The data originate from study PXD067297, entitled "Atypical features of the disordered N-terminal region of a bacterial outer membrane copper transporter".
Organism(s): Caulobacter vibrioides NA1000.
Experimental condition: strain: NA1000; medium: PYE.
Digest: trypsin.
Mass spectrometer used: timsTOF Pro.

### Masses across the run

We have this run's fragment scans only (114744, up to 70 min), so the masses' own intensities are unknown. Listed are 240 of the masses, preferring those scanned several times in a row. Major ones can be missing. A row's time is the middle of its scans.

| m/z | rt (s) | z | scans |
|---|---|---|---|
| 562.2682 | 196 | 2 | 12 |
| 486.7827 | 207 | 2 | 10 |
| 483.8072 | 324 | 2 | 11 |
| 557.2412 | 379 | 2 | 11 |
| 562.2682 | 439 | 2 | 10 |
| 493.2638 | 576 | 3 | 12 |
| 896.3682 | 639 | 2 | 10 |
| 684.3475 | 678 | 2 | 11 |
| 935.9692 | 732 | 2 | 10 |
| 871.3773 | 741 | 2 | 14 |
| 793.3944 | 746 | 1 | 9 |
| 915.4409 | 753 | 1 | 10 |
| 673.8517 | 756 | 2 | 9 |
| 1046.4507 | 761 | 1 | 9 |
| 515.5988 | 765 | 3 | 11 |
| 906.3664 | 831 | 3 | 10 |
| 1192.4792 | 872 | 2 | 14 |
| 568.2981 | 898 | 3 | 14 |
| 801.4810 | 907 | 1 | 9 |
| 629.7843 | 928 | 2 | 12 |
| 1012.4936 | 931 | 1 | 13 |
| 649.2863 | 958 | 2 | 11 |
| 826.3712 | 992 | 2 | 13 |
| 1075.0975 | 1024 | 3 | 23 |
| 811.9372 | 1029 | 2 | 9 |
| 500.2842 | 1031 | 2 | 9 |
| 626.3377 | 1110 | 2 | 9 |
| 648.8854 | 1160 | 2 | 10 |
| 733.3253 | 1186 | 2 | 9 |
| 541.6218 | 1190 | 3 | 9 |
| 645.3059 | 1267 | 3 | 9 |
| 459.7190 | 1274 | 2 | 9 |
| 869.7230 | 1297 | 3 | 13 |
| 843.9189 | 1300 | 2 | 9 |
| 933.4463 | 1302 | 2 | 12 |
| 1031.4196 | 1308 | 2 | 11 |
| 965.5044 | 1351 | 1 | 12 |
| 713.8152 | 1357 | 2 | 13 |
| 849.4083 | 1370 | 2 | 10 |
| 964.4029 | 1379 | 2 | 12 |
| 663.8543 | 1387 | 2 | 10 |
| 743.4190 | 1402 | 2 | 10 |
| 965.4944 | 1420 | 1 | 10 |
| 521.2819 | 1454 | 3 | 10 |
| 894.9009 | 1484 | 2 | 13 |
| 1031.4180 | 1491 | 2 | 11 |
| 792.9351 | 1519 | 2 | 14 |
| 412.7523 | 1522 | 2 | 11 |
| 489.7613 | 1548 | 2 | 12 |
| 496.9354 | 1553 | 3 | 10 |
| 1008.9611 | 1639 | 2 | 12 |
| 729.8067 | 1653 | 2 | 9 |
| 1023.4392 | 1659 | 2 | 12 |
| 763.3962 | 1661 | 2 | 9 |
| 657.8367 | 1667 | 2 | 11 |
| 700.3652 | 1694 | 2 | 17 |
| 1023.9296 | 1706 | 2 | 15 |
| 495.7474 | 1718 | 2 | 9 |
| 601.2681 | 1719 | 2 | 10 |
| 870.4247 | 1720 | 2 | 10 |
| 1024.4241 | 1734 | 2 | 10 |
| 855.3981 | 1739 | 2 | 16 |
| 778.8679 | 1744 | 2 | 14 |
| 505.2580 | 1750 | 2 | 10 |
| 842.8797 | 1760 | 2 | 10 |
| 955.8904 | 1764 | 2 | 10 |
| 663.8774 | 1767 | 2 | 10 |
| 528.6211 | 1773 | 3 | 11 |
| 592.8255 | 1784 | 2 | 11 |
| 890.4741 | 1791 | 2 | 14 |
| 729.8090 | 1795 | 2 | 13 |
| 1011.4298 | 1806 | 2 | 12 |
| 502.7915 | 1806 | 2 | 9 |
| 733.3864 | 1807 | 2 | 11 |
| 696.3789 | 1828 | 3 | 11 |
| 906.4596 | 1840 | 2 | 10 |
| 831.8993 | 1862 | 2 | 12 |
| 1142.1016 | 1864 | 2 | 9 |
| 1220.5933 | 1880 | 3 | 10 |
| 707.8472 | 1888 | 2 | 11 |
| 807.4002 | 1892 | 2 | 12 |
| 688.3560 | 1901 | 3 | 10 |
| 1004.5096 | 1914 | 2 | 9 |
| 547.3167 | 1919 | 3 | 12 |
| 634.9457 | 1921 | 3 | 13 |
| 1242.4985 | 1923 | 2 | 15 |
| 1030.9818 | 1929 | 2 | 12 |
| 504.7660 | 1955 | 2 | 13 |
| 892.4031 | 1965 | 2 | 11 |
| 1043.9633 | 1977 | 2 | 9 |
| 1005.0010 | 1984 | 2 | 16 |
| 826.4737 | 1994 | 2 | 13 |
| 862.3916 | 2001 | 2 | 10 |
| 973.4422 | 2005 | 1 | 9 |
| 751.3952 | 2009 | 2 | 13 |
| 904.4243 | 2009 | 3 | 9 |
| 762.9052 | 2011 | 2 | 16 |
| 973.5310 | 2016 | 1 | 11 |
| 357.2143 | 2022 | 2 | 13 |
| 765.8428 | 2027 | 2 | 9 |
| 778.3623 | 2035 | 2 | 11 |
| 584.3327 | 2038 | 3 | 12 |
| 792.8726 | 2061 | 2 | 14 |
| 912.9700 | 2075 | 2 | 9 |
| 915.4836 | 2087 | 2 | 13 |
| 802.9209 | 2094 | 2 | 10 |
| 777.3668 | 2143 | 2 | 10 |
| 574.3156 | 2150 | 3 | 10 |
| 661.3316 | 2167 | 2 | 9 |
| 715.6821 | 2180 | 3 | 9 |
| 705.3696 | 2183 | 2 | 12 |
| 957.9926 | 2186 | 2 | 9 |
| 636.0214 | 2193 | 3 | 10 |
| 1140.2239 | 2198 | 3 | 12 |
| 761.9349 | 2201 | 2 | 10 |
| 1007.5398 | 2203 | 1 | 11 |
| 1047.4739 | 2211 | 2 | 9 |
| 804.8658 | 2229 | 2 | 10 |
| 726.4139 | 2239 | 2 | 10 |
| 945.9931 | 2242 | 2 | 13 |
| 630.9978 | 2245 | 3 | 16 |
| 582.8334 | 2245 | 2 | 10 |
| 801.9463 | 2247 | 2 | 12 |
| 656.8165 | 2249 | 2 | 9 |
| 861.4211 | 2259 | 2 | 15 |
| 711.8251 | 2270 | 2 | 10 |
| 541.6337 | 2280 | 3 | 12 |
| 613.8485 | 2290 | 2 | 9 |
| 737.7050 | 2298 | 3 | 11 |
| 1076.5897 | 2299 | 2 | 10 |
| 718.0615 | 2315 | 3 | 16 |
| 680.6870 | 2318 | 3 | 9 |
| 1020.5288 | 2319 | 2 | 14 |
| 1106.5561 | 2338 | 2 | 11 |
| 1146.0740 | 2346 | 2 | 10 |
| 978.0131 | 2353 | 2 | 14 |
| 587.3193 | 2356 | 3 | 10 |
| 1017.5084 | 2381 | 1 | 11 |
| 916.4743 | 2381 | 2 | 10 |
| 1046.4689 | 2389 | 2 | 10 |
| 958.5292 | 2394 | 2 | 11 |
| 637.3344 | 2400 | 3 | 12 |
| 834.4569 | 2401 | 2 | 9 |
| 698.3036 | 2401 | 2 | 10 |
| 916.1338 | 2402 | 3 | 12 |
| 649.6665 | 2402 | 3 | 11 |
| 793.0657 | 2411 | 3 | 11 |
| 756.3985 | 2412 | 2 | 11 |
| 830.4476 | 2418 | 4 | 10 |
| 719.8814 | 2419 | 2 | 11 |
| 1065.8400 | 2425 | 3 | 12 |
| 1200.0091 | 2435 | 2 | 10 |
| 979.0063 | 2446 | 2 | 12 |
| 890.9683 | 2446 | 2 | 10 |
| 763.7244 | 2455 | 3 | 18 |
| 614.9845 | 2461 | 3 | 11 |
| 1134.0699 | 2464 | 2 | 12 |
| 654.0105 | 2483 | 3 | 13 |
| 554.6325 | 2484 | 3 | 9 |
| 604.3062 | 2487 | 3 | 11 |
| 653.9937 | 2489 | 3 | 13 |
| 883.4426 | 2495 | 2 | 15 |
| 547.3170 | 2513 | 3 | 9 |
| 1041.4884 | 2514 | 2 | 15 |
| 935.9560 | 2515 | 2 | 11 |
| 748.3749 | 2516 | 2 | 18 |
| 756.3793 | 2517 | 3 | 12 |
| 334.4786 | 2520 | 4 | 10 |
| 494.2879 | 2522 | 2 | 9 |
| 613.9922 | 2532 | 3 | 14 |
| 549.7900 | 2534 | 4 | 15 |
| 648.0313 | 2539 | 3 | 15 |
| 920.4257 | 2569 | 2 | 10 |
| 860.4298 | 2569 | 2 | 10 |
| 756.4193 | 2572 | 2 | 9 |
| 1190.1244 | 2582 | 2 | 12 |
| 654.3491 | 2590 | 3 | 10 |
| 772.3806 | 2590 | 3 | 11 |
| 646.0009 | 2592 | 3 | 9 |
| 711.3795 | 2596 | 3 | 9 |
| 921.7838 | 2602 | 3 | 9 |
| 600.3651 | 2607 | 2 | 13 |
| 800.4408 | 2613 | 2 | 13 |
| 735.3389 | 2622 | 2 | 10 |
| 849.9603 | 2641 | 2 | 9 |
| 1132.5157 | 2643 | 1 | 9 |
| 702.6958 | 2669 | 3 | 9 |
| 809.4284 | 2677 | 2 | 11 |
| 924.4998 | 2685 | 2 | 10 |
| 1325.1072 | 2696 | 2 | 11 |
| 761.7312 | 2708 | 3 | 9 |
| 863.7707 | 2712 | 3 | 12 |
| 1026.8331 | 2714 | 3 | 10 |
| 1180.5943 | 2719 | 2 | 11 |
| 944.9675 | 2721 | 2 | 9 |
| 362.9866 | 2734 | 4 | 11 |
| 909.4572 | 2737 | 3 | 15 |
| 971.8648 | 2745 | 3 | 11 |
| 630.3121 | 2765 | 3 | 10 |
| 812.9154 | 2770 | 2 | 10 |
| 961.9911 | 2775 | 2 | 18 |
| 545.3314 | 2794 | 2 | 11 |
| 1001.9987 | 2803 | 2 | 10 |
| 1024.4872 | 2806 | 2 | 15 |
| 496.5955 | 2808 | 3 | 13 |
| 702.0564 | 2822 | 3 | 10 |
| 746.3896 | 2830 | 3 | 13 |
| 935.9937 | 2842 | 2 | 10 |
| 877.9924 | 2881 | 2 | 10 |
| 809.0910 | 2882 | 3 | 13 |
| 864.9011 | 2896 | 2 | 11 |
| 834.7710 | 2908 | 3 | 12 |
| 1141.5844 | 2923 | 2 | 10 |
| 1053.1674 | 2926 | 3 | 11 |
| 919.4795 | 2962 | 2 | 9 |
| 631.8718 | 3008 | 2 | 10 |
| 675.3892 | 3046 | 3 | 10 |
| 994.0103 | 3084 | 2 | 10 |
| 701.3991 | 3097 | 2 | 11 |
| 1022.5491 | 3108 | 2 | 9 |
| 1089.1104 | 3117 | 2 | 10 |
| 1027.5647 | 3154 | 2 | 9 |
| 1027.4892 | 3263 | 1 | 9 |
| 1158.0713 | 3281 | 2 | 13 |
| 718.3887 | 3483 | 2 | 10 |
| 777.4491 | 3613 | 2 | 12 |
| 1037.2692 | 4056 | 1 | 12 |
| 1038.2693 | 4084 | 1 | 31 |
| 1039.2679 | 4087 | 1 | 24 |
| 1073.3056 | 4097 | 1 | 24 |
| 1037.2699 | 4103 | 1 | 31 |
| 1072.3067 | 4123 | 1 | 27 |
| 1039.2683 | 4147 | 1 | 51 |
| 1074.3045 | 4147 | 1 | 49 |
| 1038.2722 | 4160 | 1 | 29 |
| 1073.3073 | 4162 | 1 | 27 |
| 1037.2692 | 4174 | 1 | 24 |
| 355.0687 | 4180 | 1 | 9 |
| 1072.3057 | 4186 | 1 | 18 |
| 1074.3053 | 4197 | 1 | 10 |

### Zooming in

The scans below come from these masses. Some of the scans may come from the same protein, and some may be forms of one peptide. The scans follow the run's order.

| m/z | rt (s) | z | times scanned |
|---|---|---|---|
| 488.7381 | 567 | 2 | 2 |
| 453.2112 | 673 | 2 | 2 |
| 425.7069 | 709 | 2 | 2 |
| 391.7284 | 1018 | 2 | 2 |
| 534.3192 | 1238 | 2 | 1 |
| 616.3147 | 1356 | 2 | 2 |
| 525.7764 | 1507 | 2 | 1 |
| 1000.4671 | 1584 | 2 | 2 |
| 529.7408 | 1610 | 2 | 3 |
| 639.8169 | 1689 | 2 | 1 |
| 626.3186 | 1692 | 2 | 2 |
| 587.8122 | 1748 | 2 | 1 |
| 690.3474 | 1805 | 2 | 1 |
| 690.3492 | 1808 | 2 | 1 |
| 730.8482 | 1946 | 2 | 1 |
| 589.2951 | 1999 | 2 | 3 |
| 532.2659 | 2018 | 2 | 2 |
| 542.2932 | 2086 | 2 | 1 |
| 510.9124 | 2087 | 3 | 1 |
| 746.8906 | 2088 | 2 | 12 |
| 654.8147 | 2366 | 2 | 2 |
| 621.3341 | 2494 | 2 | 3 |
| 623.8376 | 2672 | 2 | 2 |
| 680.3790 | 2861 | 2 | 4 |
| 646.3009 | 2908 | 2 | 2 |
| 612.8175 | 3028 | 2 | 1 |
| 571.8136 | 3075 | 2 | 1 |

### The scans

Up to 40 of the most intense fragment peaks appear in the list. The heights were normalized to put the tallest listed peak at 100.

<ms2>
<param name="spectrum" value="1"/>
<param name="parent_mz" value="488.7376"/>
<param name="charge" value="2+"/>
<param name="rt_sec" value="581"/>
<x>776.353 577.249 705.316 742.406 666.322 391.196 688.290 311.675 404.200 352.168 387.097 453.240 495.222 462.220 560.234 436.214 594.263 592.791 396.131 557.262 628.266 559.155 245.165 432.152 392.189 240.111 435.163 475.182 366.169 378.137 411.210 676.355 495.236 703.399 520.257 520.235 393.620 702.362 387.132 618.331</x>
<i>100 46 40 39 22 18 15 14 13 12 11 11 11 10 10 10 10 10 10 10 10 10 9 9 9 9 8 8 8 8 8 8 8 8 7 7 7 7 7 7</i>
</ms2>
Shortlist:
  SLAQGESER, 99%
From: Putative pyruvate, phosphate dikinase regulatory protein (CC_0001, Q9AC59)
Fragment assignments:
* 391.20 = y(3)+
* 436.21 = y(8)-H2O++
* 520.24 = y(4)+
* 560.23 = y(5)-NH3+
* 688.29 = y(6)-NH3+
* 705.32 = y(6)+
* 776.35 = y(7)+

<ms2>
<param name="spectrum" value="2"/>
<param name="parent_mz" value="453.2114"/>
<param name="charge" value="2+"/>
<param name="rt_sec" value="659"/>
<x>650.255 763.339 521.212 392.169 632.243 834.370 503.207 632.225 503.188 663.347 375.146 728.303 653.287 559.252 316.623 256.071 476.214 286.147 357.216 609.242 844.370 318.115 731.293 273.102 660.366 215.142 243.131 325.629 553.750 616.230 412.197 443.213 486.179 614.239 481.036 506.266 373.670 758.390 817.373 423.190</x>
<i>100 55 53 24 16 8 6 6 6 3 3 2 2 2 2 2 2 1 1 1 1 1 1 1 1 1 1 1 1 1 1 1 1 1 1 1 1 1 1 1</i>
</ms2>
Shortlist:
  AALEEGC[+57.0215]R, 99%
From: Putative pyruvate, phosphate dikinase regulatory protein (CC_0001, Q9AC59)
Fragment assignments:
* 243.13 = internal-LE
* 316.62 = y(5)-H2O++
* 318.12 = y(2)-NH3+
* 325.63 = y(5)++
* 375.15 = y(3)-NH3+
* 392.17 = y(3)+
* 443.21 = internal-ALEE
* 503.21 = y(4)-H2O+
* 521.21 = y(4)+
* 632.24 = y(5)-H2O+
* 650.26 = y(5)+
* 731.29 = b(7)+
* 763.34 = y(6)+
* 834.37 = y(7)+

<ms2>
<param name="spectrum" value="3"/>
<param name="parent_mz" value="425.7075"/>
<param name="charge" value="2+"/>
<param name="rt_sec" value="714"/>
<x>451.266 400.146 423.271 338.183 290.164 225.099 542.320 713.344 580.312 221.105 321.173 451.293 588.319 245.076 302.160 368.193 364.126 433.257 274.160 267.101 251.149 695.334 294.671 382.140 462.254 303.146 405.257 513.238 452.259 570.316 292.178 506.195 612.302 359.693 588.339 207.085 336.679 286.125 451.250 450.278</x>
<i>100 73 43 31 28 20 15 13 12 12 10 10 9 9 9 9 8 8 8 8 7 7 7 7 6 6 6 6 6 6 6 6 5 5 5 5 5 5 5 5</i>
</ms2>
Shortlist:
  HSLIHED, 99%
From: Alpha-ketoglutarate permease (CCNA_01071, A0A0H3C6F0)
Fragment assignments:
* 207.09 = b(2)-H2O+
* 225.10 = b(2)+
* 245.08 = y(2)-H2O+
* 251.15 = internal-IH
* 294.67 = b(5)++
* 338.18 = b(3)+
* 382.14 = y(3)-H2O+
* 400.15 = y(3)+
* 423.27 = a(4)+
* 433.26 = b(4)-H2O+
* 451.27 = b(4)+
* 513.24 = y(4)+
* 570.32 = b(5)-H2O+
* 588.32 = b(5)+
* 695.33 = y(6)-H2O+
* 713.34 = y(6)+

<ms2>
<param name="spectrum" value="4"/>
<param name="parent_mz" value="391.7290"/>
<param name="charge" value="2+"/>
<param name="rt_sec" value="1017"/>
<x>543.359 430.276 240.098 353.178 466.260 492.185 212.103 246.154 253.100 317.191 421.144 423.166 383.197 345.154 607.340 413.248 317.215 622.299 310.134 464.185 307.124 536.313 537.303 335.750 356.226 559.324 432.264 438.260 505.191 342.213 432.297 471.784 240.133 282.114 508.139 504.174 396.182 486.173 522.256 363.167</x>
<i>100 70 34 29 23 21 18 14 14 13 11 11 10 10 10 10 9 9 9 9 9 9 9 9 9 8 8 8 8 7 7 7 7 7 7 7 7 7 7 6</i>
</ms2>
Shortlist:
  QE[-18.0106]IIAAR, 90%
From: Putative pyruvate, phosphate dikinase regulatory protein (CC_0001, Q9AC59)
Fragment assignments:
* 212.10 = a(2)+
* 240.10 = b(2)+
* 246.15 = y(2)+
* 317.19 = y(3)+
* 353.18 = b(3)+
* 413.25 = y(4)-NH3+
* 430.28 = y(4)+
* 466.26 = b(4)+
* 537.30 = b(5)+
* 543.36 = y(5)+

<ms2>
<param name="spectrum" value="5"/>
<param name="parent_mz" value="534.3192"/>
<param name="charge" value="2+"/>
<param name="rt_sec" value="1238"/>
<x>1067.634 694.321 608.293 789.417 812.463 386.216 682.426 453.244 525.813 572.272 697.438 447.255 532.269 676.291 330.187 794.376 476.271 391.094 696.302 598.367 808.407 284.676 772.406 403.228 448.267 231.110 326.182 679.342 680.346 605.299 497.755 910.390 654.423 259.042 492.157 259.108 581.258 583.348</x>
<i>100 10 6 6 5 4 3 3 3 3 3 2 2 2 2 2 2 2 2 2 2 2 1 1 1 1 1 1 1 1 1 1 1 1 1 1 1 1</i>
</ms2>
Shortlist:
  VRDVLVPGGR, 90%
From: Cyclopropane-fatty-acyl-phospholipid synthase (CCNA_01494, A0A0H3C6R6)
Fragment assignments:
* 386.22 = y(4)+
* 453.24 = b(4)-NH3+
* 476.27 = y(9)-NH3++
* 525.81 = precursor-NH3++
* 598.37 = y(6)+
* 682.43 = b(6)+
* 697.44 = y(7)+
* 812.46 = y(8)+
* 1067.63 = precursor+

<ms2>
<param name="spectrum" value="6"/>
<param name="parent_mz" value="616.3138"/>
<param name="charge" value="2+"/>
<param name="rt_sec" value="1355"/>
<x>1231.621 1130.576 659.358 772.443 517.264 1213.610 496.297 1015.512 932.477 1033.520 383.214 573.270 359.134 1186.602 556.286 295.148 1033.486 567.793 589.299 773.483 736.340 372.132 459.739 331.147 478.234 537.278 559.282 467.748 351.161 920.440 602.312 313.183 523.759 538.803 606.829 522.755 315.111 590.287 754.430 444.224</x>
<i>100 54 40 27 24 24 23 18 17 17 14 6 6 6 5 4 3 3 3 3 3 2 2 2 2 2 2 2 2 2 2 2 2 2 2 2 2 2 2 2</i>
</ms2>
Shortlist:
  TPTC[+57.0215]IYLAHR, 99%
From: Putative pyruvate, phosphate dikinase regulatory protein (CC_0001, Q9AC59)
Fragment assignments:
* 295.15 = y(2)-NH3+
* 359.13 = internal-PTC[+57.0215]
* 383.21 = y(3)+
* 496.30 = y(4)+
* 517.26 = y(8)++
* 573.27 = b(5)+
* 659.36 = y(5)+
* 736.34 = b(6)+
* 772.44 = y(6)+
* 920.44 = b(8)+
* 932.48 = y(7)+
* 1015.51 = y(8)-H2O+
* 1033.52 = y(8)+
* 1130.58 = y(9)+
* 1231.62 = precursor+

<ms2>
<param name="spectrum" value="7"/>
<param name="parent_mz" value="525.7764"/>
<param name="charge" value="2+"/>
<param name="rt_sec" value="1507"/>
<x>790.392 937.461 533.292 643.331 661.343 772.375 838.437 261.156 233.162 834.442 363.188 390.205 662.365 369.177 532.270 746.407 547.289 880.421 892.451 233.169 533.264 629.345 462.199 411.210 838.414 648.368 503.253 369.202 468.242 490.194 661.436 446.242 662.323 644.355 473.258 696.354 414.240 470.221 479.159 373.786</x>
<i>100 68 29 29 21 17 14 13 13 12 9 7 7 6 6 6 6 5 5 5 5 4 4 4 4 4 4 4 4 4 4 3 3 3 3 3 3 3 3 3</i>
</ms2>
Shortlist:
  LFEQGLSEK, 99%
From: Cyclopropane-fatty-acyl-phospholipid synthase (CCNA_01494, A0A0H3C6R6)
Fragment assignments:
* 233.16 = a(2)+
* 261.16 = b(2)+
* 363.19 = y(3)+
* 390.21 = b(3)+
* 462.20 = internal-FEQG
* 533.29 = y(5)+
* 643.33 = y(6)-H2O+
* 661.34 = y(6)+
* 772.38 = y(7)-H2O+
* 790.39 = y(7)+
* 937.46 = y(8)+

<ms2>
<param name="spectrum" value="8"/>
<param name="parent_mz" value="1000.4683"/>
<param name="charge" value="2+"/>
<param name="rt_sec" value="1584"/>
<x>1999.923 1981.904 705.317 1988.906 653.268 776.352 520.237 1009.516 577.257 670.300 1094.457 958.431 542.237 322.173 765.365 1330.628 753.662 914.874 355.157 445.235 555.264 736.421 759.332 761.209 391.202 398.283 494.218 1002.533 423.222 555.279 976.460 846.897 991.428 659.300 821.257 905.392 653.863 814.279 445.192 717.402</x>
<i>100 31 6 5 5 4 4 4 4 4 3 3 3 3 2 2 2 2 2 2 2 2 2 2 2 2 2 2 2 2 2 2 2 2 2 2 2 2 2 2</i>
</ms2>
Relative to scan 1, the neutral mass is about 1023.46 Da heavier. Recurring here: that scan's y(4)+, y(6)+ and y(7)+.
Shortlist:
  QPLTDDPQESLAQGESER, 90%
From: Putative pyruvate, phosphate dikinase regulatory protein (CC_0001, Q9AC59)
Fragment assignments:
* 322.17 = b(3)-NH3+
* 423.22 = b(4)-NH3+
* 520.24 = y(4)+
* 555.28 = b(5)+
* 577.26 = y(5)+
* 653.27 = b(6)-NH3+
* 670.30 = b(6)+
* 705.32 = y(6)+
* 759.33 = y(7)-NH3+
* 776.35 = y(7)+
* 976.46 = y(9)+
* 1094.46 = b(10)-NH3+
* 1330.63 = y(12)+
* 1999.92 = precursor+

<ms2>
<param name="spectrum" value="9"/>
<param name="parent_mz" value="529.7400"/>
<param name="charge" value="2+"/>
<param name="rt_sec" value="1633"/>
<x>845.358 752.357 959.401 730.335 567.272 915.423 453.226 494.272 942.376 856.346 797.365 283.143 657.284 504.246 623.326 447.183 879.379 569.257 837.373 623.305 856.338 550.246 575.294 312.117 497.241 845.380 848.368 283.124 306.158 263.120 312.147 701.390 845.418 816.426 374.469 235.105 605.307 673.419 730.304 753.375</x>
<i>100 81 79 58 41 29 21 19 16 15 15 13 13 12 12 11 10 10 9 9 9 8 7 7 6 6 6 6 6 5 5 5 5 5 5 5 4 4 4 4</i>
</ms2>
Shortlist:
  VNDYNFMR, 99%
From: Cyclopropane-fatty-acyl-phospholipid synthase (CCNA_01494, A0A0H3C6R6)
Fragment assignments:
* 306.16 = y(2)+
* 312.12 = b(3)-NH3+
* 453.23 = y(3)+
* 550.25 = y(4)-NH3+
* 567.27 = y(4)+
* 730.34 = y(5)+
* 845.36 = y(6)+
* 942.38 = y(7)-NH3+
* 959.40 = y(7)+

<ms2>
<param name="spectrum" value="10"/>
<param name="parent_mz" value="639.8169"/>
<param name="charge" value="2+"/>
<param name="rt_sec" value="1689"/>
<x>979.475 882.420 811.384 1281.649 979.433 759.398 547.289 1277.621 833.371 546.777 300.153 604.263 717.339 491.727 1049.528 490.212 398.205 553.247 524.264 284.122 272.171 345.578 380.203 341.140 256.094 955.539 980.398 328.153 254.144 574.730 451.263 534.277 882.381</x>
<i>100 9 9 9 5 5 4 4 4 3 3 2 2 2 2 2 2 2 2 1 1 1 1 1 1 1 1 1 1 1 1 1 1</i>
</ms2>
Shortlist:
  ADIPAGDYTLDK, 90%
From: YceI-like domain protein (CCNA_02692, A0A0H3CB88)
Fragment assignments:
* 300.15 = b(3)+
* 546.78 = y(10)++
* 811.38 = y(7)+
* 882.42 = y(8)+
* 979.48 = y(9)+

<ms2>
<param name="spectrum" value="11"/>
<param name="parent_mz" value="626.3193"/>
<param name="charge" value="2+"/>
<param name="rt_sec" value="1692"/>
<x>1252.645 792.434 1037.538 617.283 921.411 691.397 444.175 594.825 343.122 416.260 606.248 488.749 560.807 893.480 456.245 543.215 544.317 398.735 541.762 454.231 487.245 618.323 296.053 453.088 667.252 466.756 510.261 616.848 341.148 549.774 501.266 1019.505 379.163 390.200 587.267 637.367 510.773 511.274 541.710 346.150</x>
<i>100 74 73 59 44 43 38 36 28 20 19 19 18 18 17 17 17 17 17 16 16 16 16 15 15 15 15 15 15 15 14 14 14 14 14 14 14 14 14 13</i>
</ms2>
Shortlist:
  VDSGTTFQALGR, 99%
From: SH3 domain protein (CCNA_03169, A0A0H3CAX6)
Fragment assignments:
* 341.15 = b(4)-H2O+
* 416.26 = y(4)+
* 466.76 = y(9)-H2O++
* 510.26 = y(10)-H2O++
* 544.32 = y(5)+
* 792.43 = y(7)+
* 893.48 = y(8)+
* 1037.54 = y(10)+

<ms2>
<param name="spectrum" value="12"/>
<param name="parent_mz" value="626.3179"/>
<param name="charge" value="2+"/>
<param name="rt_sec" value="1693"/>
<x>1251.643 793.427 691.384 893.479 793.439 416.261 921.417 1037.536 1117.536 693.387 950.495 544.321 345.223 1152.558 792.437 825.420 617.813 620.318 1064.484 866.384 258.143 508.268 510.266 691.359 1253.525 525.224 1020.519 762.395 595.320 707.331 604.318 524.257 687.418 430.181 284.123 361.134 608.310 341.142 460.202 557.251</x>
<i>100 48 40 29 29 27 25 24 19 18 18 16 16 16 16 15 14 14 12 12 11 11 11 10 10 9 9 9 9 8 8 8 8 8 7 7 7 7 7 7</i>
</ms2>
The same precursor as scan 11 and at about the same time. Shared peaks include scan 11's y(4)+, y(5)+, y(7)+, y(8)+ and y(10)+.
Shortlist:
  VDSGTTFQALGR, 99%
From: SH3 domain protein (CCNA_03169, A0A0H3CAX6)
Fragment assignments:
* 284.12 = b(3)-H2O+
* 341.14 = b(4)-H2O+
* 345.22 = y(3)+
* 361.13 = internal-DSGT
* 416.26 = y(4)+
* 460.20 = b(5)+
* 510.27 = y(10)-H2O++
* 544.32 = y(5)+
* 617.81 = precursor-NH3++
* 691.38 = y(6)+
* 792.44 = y(7)+
* 893.48 = y(8)+
* 950.50 = y(9)+
* 1037.54 = y(10)+
* 1152.56 = y(11)+

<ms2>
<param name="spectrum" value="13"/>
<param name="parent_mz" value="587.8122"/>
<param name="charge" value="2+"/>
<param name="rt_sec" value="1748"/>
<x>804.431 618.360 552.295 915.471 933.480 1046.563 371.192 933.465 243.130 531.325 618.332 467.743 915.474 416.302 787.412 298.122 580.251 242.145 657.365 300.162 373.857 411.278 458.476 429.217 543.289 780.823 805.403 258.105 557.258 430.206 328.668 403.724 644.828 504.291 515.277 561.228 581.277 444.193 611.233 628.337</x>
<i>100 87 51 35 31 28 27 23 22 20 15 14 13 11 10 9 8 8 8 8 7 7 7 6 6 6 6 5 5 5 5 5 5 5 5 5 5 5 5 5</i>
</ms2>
Shortlist:
  AGLEWSDLKR, 99%
From: Cyclopropane-fatty-acyl-phospholipid synthase (CCNA_01494, A0A0H3C6R6)
Fragment assignments:
* 371.19 = b(4)+
* 416.30 = y(3)+
* 515.28 = y(8)-NH3++
* 531.33 = y(4)+
* 543.29 = y(9)-H2O++
* 552.30 = y(9)++
* 618.36 = y(5)+
* 787.41 = y(6)-NH3+
* 804.43 = y(6)+
* 915.47 = y(7)-H2O+
* 933.48 = y(7)+
* 1046.56 = y(8)+

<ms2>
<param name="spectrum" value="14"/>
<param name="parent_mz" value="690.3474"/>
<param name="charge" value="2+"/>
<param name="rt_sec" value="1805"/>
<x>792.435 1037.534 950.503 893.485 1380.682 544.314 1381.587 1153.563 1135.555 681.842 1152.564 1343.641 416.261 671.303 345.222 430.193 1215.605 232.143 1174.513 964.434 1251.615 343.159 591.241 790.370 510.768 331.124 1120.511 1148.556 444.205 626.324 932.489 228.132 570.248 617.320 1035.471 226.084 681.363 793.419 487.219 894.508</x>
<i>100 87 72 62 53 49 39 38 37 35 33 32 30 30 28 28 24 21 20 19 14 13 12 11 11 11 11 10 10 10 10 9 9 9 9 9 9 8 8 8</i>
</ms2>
Relative to scan 11, the neutral mass is about 128.06 Da heavier. Shared peaks include that scan's y(4)+, y(5)+, y(7)+, y(8)+ and y(10)+.
Shortlist:
  GAVDSGTTFQALGR, 99%
From: SH3 domain protein (CCNA_03169, A0A0H3CAX6)
Fragment assignments:
* 228.13 = b(3)+
* 232.14 = y(2)+
* 343.16 = b(4)+
* 345.22 = y(3)+
* 416.26 = y(4)+
* 430.19 = b(5)+
* 487.22 = b(6)+
* 544.31 = y(5)+
* 570.25 = b(7)-H2O+
* 617.32 = y(12)-H2O++
* 626.32 = y(12)++
* 671.30 = b(8)-H2O+
* 681.84 = precursor-NH3++
* 792.44 = y(7)+
* 893.49 = y(8)+
* 932.49 = y(9)-H2O+
* 950.50 = y(9)+
* 964.43 = b(10)+
* 1035.47 = b(11)+
* 1037.53 = y(10)+
* 1148.56 = b(12)+
* 1152.56 = y(11)+
* 1153.56 = y(11)+ iso1
* 1251.62 = y(12)+

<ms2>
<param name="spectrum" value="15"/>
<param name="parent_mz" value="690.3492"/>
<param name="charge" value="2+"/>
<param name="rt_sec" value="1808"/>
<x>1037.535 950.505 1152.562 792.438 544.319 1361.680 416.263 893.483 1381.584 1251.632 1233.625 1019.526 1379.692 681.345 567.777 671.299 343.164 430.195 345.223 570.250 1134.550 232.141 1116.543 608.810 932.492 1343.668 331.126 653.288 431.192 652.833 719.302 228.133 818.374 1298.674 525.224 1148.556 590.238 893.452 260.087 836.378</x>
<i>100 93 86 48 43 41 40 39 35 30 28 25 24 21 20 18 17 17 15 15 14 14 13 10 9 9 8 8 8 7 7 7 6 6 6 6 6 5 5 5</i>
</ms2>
Same precursor as scan 14 and at about the same time. Shared peaks include scan 14's y(4)+, y(5)+, y(7)+, y(8)+, y(9)+, y(10)+, y(11)+ and y(12)+.
Shortlist:
  GAVDSGTTFQALGR, 99%
From: SH3 domain protein (CCNA_03169, A0A0H3CAX6)
Fragment assignments:
* 228.13 = b(3)+
* 232.14 = y(2)+
* 260.09 = internal-DSG
* 343.16 = b(4)+
* 345.22 = y(3)+
* 416.26 = y(4)+
* 430.20 = b(5)+
* 544.32 = y(5)+
* 567.78 = y(11)-H2O++
* 570.25 = b(7)-H2O+
* 652.83 = y(13)-H2O++
* 671.30 = b(8)-H2O+
* 681.35 = precursor-H2O++
* 792.44 = y(7)+
* 818.37 = b(9)-H2O+
* 836.38 = b(9)+
* 893.48 = y(8)+
* 932.49 = y(9)-H2O+
* 950.51 = y(9)+
* 1019.53 = y(10)-H2O+
* 1037.54 = y(10)+
* 1134.55 = y(11)-H2O+
* 1148.56 = b(12)+
* 1152.56 = y(11)+
* 1233.63 = y(12)-H2O+
* 1251.63 = y(12)+
* 1379.69 = precursor+

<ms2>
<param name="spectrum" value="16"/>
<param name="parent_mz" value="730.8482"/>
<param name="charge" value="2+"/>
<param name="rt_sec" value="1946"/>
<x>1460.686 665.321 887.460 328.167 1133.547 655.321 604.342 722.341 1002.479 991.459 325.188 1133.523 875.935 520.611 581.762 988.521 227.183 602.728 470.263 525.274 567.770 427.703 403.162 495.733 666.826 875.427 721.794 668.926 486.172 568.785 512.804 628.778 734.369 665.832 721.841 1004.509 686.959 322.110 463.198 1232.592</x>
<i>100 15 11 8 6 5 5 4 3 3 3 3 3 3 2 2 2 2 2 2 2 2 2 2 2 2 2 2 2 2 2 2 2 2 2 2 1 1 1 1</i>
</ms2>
Shortlist:
  MPVMDGPEAASSLR, 90%
From: histidine kinase (CCNA_02409, A0A0H3C903)
Fragment assignments:
* 328.17 = b(3)+
* 403.16 = internal-VMDG
* 604.34 = y(6)+
* 665.32 = y(13)++
* 721.84 = precursor-H2O++
* 722.34 = precursor-NH3++
* 887.46 = y(9)+
* 1002.48 = y(10)+
* 1133.52 = y(11)+
* 1232.59 = y(12)+
* 1460.69 = precursor+

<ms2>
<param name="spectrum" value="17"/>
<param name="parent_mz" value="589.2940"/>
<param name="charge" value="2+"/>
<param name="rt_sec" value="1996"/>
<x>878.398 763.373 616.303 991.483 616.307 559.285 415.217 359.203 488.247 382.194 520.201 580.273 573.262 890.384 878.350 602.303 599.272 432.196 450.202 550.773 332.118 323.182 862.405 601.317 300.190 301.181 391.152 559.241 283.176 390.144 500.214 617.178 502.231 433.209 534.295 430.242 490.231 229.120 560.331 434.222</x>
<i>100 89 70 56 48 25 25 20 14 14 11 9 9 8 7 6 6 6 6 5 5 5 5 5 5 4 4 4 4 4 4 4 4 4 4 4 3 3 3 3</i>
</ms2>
Shortlist:
  SVLDFGAEPSR, 99%
From: Acetylglutamate kinase (CCNA_03597, A0A0H3CCM0)
Fragment assignments:
* 300.19 = b(3)+
* 359.20 = y(3)+
* 382.19 = y(7)++
* 415.22 = b(4)+
* 433.21 = internal-LDFG
* 488.25 = y(4)+
* 559.29 = y(5)+
* 599.27 = y(6)-NH3+
* 616.30 = y(6)+
* 763.37 = y(7)+
* 878.40 = y(8)+
* 991.48 = y(9)+

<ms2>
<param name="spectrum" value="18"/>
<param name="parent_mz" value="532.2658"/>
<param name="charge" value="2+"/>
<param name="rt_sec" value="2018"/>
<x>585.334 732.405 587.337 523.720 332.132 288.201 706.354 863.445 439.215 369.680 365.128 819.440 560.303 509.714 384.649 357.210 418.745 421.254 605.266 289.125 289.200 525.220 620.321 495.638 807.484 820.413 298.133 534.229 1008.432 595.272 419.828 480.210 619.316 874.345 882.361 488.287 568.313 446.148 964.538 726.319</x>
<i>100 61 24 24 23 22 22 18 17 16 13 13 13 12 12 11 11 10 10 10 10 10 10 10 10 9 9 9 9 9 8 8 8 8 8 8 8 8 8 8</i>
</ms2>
Shortlist:
  AEMFPAEIR, 99%
From: Alpha-ketoglutarate permease (CCNA_01071, A0A0H3C6F0)
Fragment assignments:
* 288.20 = y(2)+
* 332.13 = b(3)+
* 488.29 = y(4)+
* 568.31 = y(5)-NH3+
* 585.33 = y(5)+
* 732.41 = y(6)+
* 863.45 = y(7)+

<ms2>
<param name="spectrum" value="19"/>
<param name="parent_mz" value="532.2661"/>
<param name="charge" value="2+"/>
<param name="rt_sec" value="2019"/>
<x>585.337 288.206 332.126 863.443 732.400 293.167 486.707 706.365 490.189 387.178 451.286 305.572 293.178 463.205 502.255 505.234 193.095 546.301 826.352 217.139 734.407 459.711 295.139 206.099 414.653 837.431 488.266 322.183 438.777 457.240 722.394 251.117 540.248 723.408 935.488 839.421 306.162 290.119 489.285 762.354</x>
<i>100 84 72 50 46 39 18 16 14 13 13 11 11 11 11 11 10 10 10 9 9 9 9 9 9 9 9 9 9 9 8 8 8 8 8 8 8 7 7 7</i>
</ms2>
Same precursor as scan 18 and at about the same time. Shared peaks include that scan's b(3)+, y(2)+, y(5)+, y(6)+ and y(7)+.
Shortlist:
  AEMFPAEIR, 95%
From: Alpha-ketoglutarate permease (CCNA_01071, A0A0H3C6F0)
Fragment assignments:
* 288.21 = y(2)+
* 293.17 = y(5)++
* 332.13 = b(3)+
* 585.34 = y(5)+
* 732.40 = y(6)+
* 863.44 = y(7)+

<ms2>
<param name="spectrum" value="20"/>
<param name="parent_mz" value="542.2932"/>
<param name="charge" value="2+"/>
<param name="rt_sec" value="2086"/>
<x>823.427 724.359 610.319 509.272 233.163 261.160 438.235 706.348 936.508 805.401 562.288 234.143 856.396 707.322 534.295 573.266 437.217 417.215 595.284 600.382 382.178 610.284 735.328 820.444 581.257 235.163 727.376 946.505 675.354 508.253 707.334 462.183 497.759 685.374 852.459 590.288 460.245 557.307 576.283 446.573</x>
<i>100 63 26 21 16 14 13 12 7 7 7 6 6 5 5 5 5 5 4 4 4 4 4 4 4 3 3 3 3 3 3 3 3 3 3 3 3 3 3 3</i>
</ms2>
Shortlist:
  FLVNTAGFSK, 99%
From: Alpha-ketoglutarate permease (CCNA_01071, A0A0H3C6F0)
Fragment assignments:
* 233.16 = a(2)+
* 234.14 = y(2)+
* 261.16 = b(2)+
* 438.24 = y(4)+
* 460.25 = y(9)-NH3++
* 509.27 = y(5)+
* 557.31 = b(5)-H2O+
* 610.32 = y(6)+
* 685.37 = b(7)-H2O+
* 706.35 = y(7)-H2O+
* 707.33 = y(7)-NH3+
* 724.36 = y(7)+
* 823.43 = y(8)+
* 936.51 = y(9)+

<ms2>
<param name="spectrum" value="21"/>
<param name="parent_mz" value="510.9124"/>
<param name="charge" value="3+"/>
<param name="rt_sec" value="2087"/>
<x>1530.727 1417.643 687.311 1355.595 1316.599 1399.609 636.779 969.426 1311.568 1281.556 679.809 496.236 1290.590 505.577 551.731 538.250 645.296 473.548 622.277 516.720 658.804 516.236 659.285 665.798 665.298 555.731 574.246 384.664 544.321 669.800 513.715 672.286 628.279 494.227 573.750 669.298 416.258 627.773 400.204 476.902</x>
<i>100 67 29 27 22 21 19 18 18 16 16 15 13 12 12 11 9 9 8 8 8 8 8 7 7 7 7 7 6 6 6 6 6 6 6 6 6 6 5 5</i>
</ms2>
Shortlist:
  LGAVDSGTTFQALGR plus a calcium ion in place of two protons (+37.947 Da), site not determined, 40%
From: SH3 domain protein (CCNA_03169, A0A0H3CAX6), if the peptide is right
Fragment assignments:
* 416.26 = y(4)+
* 544.32 = y(5)+
* 636.78 = y(12)-NH3++
* 645.30 = y(12)++
* 672.29 = y(13)-NH3++
* 1281.56 = b(13)-H2O+
* 1399.61 = y(14)-H2O+
* 1417.64 = y(14)+
* 1530.73 = precursor+

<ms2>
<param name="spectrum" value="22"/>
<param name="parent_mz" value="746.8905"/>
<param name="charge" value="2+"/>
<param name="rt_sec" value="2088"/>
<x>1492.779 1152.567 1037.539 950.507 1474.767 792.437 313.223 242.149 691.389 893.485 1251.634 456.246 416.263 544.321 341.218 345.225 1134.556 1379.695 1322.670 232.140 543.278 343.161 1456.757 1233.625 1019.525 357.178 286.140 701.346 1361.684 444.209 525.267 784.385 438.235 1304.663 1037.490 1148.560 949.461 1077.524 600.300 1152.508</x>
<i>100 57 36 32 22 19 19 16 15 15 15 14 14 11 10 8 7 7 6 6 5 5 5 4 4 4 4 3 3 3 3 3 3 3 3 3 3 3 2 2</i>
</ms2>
Against scan 15, this peptide measures about 113.08 Da heavier. Recurring here: that scan's y(4)+, y(5)+, y(7)+, y(8)+, y(9)+, y(10)+, y(11)+ and y(12)+. Shifted by that mass: that scan's b(3)+ to 341.22 (b(4)+ here), b(4)+ to 456.25 (b(5)+ here), b(5)+ to 543.28 (b(6)+ here), b(9)+ to 949.46 (b(10)+ here).
Shortlist:
  LGAVDSGTTFQALGR, 99%
From: SH3 domain protein (CCNA_03169, A0A0H3CAX6)
Fragment assignments:
* 232.14 = y(2)+
* 242.15 = b(3)+
* 286.14 = internal-AVD
* 313.22 = a(4)+
* 341.22 = b(4)+
* 343.16 = internal-GAVD
* 345.23 = y(3)+
* 416.26 = y(4)+
* 438.24 = b(5)-H2O+
* 456.25 = b(5)+
* 525.27 = b(6)-H2O+
* 543.28 = b(6)+
* 544.32 = y(5)+
* 600.30 = b(7)+
* 691.39 = y(6)+
* 701.35 = b(8)+
* 784.39 = b(9)-H2O+
* 792.44 = y(7)+
* 893.49 = y(8)+
* 949.46 = b(10)+
* 950.51 = y(9)+
* 1019.53 = y(10)-H2O+
* 1037.54 = y(10)+
* 1077.52 = b(11)+
* 1134.56 = y(11)-H2O+
* 1148.56 = b(12)+
* 1152.57 = y(11)+
* 1233.63 = y(12)-H2O+
* 1251.63 = y(12)+
* 1304.66 = y(13)-H2O+
* 1322.67 = y(13)+
* 1361.68 = y(14)-H2O+
* 1379.70 = y(14)+
* 1492.78 = precursor+

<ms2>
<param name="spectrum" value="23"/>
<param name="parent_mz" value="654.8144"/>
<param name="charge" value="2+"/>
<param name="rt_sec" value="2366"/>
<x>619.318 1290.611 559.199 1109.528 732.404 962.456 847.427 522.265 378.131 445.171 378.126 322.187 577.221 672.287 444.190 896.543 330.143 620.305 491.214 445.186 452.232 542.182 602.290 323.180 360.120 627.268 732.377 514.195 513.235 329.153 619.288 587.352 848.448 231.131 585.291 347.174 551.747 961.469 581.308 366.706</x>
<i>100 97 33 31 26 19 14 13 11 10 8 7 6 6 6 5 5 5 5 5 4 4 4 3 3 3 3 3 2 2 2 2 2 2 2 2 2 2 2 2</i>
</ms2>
Shortlist:
  QAFDDLPAEFR, 99%
From: Acetylglutamate kinase (CCNA_03597, A0A0H3CCM0)
Fragment assignments:
* 322.19 = y(2)+
* 330.14 = b(3)-NH3+
* 347.17 = b(3)+
* 366.71 = y(6)++
* 378.13 = internal-FDD
* 444.19 = b(4)-H2O+
* 445.17 = b(4)-NH3+
* 491.21 = internal-FDDL
* 522.27 = y(4)+
* 577.22 = b(5)+
* 602.29 = y(5)-NH3+
* 619.32 = y(5)+
* 732.40 = y(6)+
* 847.43 = y(7)+
* 962.46 = y(8)+
* 1109.53 = y(9)+

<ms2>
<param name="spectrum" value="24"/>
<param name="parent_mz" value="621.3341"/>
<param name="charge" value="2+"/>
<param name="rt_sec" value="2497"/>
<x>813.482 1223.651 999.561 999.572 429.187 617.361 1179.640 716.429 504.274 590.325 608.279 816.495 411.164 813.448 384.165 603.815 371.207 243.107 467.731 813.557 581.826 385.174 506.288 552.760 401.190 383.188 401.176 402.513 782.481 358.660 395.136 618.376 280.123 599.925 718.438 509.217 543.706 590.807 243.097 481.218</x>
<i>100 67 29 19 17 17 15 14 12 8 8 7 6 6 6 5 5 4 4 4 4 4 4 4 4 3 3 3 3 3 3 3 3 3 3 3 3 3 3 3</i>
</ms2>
Shortlist:
  QNWPVIDITR, 99%
From: Putative pyruvate, phosphate dikinase regulatory protein (CC_0001, Q9AC59)
Fragment assignments:
* 243.11 = b(2)+
* 401.19 = a(3)+
* 429.19 = b(3)+
* 504.27 = y(4)+
* 509.22 = b(4)-NH3+
* 608.28 = b(5)-NH3+
* 617.36 = y(5)+
* 716.43 = y(6)+
* 813.48 = y(7)+
* 999.56 = y(8)+

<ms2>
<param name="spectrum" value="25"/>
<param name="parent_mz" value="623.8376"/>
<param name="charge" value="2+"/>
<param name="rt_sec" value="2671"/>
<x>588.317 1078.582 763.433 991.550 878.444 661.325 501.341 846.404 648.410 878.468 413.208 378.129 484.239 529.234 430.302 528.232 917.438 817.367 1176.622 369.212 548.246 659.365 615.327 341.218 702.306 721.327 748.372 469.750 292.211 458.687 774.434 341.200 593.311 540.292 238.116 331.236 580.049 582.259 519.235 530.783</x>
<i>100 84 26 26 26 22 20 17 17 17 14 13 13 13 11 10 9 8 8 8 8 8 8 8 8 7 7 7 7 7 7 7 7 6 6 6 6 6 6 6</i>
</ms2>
Shortlist:
  APSLDDFAVLAK, 99%
From: Acetylglutamate kinase (CCNA_03597, A0A0H3CCM0)
Fragment assignments:
* 238.12 = b(3)-H2O+
* 331.24 = y(3)+
* 341.22 = a(4)+
* 369.21 = b(4)+
* 378.13 = internal-DDF
* 430.30 = y(4)+
* 484.24 = b(5)+
* 501.34 = y(5)+
* 528.23 = internal-PSLDD
* 530.78 = y(10)-H2O++
* 588.32 = y(11)++
* 615.33 = precursor-NH3++
* 648.41 = y(6)+
* 763.43 = y(7)+
* 817.37 = b(8)+
* 878.47 = y(8)+
* 991.55 = y(9)+
* 1078.58 = y(10)+

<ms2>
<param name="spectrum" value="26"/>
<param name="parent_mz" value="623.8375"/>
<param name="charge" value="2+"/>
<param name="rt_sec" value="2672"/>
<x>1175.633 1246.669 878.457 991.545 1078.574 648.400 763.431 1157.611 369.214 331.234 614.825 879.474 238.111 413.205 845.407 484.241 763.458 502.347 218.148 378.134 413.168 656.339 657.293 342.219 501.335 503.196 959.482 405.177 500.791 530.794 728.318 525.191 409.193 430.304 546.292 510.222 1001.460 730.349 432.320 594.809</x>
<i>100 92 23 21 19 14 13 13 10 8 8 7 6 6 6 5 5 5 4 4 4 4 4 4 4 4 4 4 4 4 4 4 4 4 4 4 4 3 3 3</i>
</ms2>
Same precursor as scan 25 and at about the same time. The peaks in common include that scan's y(3)+, y(4)+, y(5)+, y(6)+, y(7)+, y(8)+, y(9)+ and y(10)+.
Shortlist:
  APSLDDFAVLAK, 99%
From: Acetylglutamate kinase (CCNA_03597, A0A0H3CCM0)
Fragment assignments:
* 218.15 = y(2)+
* 331.23 = y(3)+
* 369.21 = b(4)+
* 413.21 = internal-PSLD
* 430.30 = y(4)+
* 484.24 = b(5)+
* 501.34 = y(5)+
* 530.79 = y(10)-H2O++
* 614.83 = precursor-H2O++
* 648.40 = y(6)+
* 728.32 = b(7)-H2O+
* 763.43 = y(7)+
* 878.46 = y(8)+
* 991.55 = y(9)+
* 1078.57 = y(10)+
* 1157.61 = y(11)-H2O+
* 1175.63 = y(11)+
* 1246.67 = precursor+

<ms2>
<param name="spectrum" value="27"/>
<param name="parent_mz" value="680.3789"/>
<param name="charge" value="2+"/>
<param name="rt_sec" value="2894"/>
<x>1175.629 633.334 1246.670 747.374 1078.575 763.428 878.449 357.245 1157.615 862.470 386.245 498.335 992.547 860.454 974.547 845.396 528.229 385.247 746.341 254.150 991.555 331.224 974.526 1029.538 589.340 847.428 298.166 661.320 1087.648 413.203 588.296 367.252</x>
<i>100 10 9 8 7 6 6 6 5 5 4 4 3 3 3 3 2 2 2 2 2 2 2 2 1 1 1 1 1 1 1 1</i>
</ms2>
Relative to scan 25, this peptide measures about 113.08 Da heavier. Shared peaks include scan 25's y(7)+, y(8)+, y(9)+ and y(10)+.
Shortlist:
  LAPSLDDFAVLAK, 99%
From: Acetylglutamate kinase (CCNA_03597, A0A0H3CCM0)
Fragment assignments:
* 413.20 = internal-PSLD
* 528.23 = internal-PSLDD
* 763.43 = y(7)+
* 860.45 = y(8)-H2O+
* 878.45 = y(8)+
* 974.53 = y(9)-NH3+
* 991.56 = y(9)+
* 1029.54 = b(10)+
* 1078.58 = y(10)+
* 1157.62 = y(11)-H2O+
* 1175.63 = y(11)+
* 1246.67 = y(12)+

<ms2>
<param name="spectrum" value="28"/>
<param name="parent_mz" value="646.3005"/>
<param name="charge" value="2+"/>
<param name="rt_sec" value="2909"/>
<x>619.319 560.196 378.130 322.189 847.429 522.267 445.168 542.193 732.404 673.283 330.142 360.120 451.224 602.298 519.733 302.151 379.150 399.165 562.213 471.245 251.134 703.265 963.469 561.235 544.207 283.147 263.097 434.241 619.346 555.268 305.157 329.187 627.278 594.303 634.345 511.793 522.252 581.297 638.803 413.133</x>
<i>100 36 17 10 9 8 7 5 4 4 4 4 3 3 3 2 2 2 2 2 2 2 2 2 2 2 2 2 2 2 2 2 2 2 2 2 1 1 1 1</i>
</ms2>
Compared with scan 23, this peptide measures about 17.03 Da lighter. The peaks in common include that scan's y(2)+, y(4)+, y(5)+, y(6)+ and y(7)+. Moved by the same mass: scan 23's b(3)+ to 330.14, b(5)+ to 560.20.
Shortlist:
  [-17.0265]-QAFDDLPAEFR, 99%
From: Acetylglutamate kinase (CCNA_03597, A0A0H3CCM0)
Fragment assignments:
* 302.15 = a(3)+
* 305.16 = y(2)-NH3+
* 322.19 = y(2)+
* 330.14 = b(3)+
* 378.13 = internal-FDD
* 445.17 = b(4)+
* 451.22 = y(3)+
* 522.27 = y(4)+
* 542.19 = b(5)-H2O+
* 555.27 = y(9)++
* 560.20 = b(5)+
* 602.30 = y(5)-NH3+
* 619.32 = y(5)+
* 673.28 = b(6)+
* 732.40 = y(6)+
* 847.43 = y(7)+

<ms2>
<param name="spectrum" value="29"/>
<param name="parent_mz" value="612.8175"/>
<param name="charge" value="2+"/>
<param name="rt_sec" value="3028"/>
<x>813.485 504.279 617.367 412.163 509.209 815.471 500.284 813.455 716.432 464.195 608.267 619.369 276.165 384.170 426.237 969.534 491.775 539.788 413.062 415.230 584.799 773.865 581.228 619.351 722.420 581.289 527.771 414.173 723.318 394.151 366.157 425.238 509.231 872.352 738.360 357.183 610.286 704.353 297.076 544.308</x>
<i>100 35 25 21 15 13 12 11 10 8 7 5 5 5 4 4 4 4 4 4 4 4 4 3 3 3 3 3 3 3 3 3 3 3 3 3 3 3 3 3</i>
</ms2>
Compared with scan 24, this peptide measures about 17.03 Da lighter. Shared peaks include scan 24's y(4)+, y(5)+, y(6)+ and y(7)+. Moved by the same mass: that scan's b(3)+ to 412.16.
Shortlist:
  [-17.0265]-QNWPVIDITR, 90%
From: Putative pyruvate, phosphate dikinase regulatory protein (CC_0001, Q9AC59)
Fragment assignments:
* 276.17 = y(2)+
* 384.17 = a(3)+
* 394.15 = b(3)-H2O+
* 412.16 = b(3)+
* 425.24 = internal-PVID
* 491.78 = y(8)-NH3++
* 500.28 = y(8)++
* 504.28 = y(4)+
* 509.21 = b(4)+
* 617.37 = y(5)+
* 704.35 = b(6)-NH3+
* 716.43 = y(6)+
* 813.49 = y(7)+

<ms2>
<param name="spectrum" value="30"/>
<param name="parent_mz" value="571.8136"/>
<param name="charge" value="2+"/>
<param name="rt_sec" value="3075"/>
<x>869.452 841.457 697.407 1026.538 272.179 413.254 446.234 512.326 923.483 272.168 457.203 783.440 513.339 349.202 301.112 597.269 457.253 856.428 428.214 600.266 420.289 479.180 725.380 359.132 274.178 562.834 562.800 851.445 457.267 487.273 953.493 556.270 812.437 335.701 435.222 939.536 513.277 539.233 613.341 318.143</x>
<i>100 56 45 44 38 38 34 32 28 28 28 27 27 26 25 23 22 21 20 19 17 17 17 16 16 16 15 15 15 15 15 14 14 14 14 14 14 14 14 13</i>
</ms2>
Shortlist:
  WILVGQDGVGV, 98%
From: SH3 domain protein (CCNA_03169, A0A0H3CAX6)
Fragment assignments:
* 272.18 = a(2)+
* 274.18 = y(3)+
* 413.25 = b(3)+
* 428.21 = y(5)-H2O+
* 446.23 = y(5)+
* 512.33 = b(4)+
* 556.27 = y(6)-H2O+
* 562.80 = precursor-H2O++
* 697.41 = b(6)+
* 812.44 = b(7)+
* 841.46 = a(8)+
* 851.45 = b(8)-H2O+
* 869.45 = b(8)+
* 939.54 = y(10)-NH3+

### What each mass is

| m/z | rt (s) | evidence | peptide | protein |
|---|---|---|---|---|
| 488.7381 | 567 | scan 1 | SLAQGESER | CC_0001 |
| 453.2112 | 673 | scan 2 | AALEEGC[+57.0215]R | CC_0001 |
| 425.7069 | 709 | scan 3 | HSLIHED | Alpha-ketoglutarate permease (A0A0H3C6F0) |
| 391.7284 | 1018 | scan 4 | QE[-18.0106]IIAAR | CC_0001 |
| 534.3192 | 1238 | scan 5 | VRDVLVPGGR | Cyclopropane-fatty-acyl-phospholipid synthase (A0A0H3C6R6) |
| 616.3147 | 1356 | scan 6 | TPTC[+57.0215]IYLAHR | CC_0001 |
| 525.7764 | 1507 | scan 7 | LFEQGLSEK | Cyclopropane-fatty-acyl-phospholipid synthase (A0A0H3C6R6) |
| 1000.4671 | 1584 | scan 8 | QPLTDDPQESLAQGESER | CC_0001 |
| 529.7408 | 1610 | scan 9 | VNDYNFMR | Cyclopropane-fatty-acyl-phospholipid synthase (A0A0H3C6R6) |
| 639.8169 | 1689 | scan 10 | ADIPAGDYTLDK | YceI-like domain protein (A0A0H3CB88) |
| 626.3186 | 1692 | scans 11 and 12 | VDSGTTFQALGR | SH3 domain protein (A0A0H3CAX6) |
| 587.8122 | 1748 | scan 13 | AGLEWSDLKR | Cyclopropane-fatty-acyl-phospholipid synthase (A0A0H3C6R6) |
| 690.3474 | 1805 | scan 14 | GAVDSGTTFQALGR | SH3 domain protein (A0A0H3CAX6) |
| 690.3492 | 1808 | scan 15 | GAVDSGTTFQALGR | SH3 domain protein (A0A0H3CAX6) |
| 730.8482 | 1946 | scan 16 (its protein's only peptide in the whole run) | MPVMDGPEAASSLR | histidine kinase (A0A0H3C903) (rests on one peptide) |
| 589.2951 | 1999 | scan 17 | SVLDFGAEPSR | Acetylglutamate kinase (A0A0H3CCM0) |
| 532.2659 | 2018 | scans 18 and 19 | AEMFPAEIR | Alpha-ketoglutarate permease (A0A0H3C6F0) |
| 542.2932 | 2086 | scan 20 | FLVNTAGFSK | Alpha-ketoglutarate permease (A0A0H3C6F0) |
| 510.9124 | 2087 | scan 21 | LGAVDSGTTFQALGR and a calcium ion in place of two protons (+37.947 Da), position not fixed by the fragments (only a guess) | SH3 domain protein (A0A0H3CAX6), if the peptide is right |
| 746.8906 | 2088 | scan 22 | LGAVDSGTTFQALGR | SH3 domain protein (A0A0H3CAX6) |
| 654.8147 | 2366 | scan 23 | QAFDDLPAEFR | Acetylglutamate kinase (A0A0H3CCM0) |
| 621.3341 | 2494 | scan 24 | QNWPVIDITR | CC_0001 |
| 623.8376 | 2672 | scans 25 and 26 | APSLDDFAVLAK | Acetylglutamate kinase (A0A0H3CCM0) |
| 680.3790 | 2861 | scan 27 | LAPSLDDFAVLAK | Acetylglutamate kinase (A0A0H3CCM0) |
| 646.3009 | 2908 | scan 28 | [-17.0265]-QAFDDLPAEFR | Acetylglutamate kinase (A0A0H3CCM0) |
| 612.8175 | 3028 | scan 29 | [-17.0265]-QNWPVIDITR | CC_0001 |
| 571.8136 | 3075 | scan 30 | WILVGQDGVGV | SH3 domain protein (A0A0H3CAX6) |

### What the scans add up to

- Scans 1, 2, 4, 6, 8, 24 and 29: 6 peptides of Putative pyruvate, phosphate dikinase regulatory protein (CC_0001, Q9AC59). These scans cover residues 18-35, 112-119, 196-205, 269-275 and 281-290 of its 315 residues.
- Scans 3, 18, 19 and 20: 3 peptides of Alpha-ketoglutarate permease (CCNA_01071, A0A0H3C6F0). These scans cover residues 311-320, 404-412 and 471-477 of its 477 residues.
- Scans 5, 7, 9 and 13: 4 peptides of Cyclopropane-fatty-acyl-phospholipid synthase (CCNA_01494, A0A0H3C6R6). These scans cover residues 68-75, 240-248, 287-296 and 342-351 of its 413 residues.
- Scans 11, 12, 14, 15, 22 and 30: 4 peptides of SH3 domain protein (CCNA_03169, A0A0H3CAX6). These scans cover residues 153-167 and 173-183 of its 194 residues. Scan 21 may belong here too.
- Scans 17, 23, 25, 26, 27 and 28: 4 peptides of Acetylglutamate kinase (CCNA_03597, A0A0H3CCM0). These scans cover residues 7-30 and 73-83 of its 133 residues.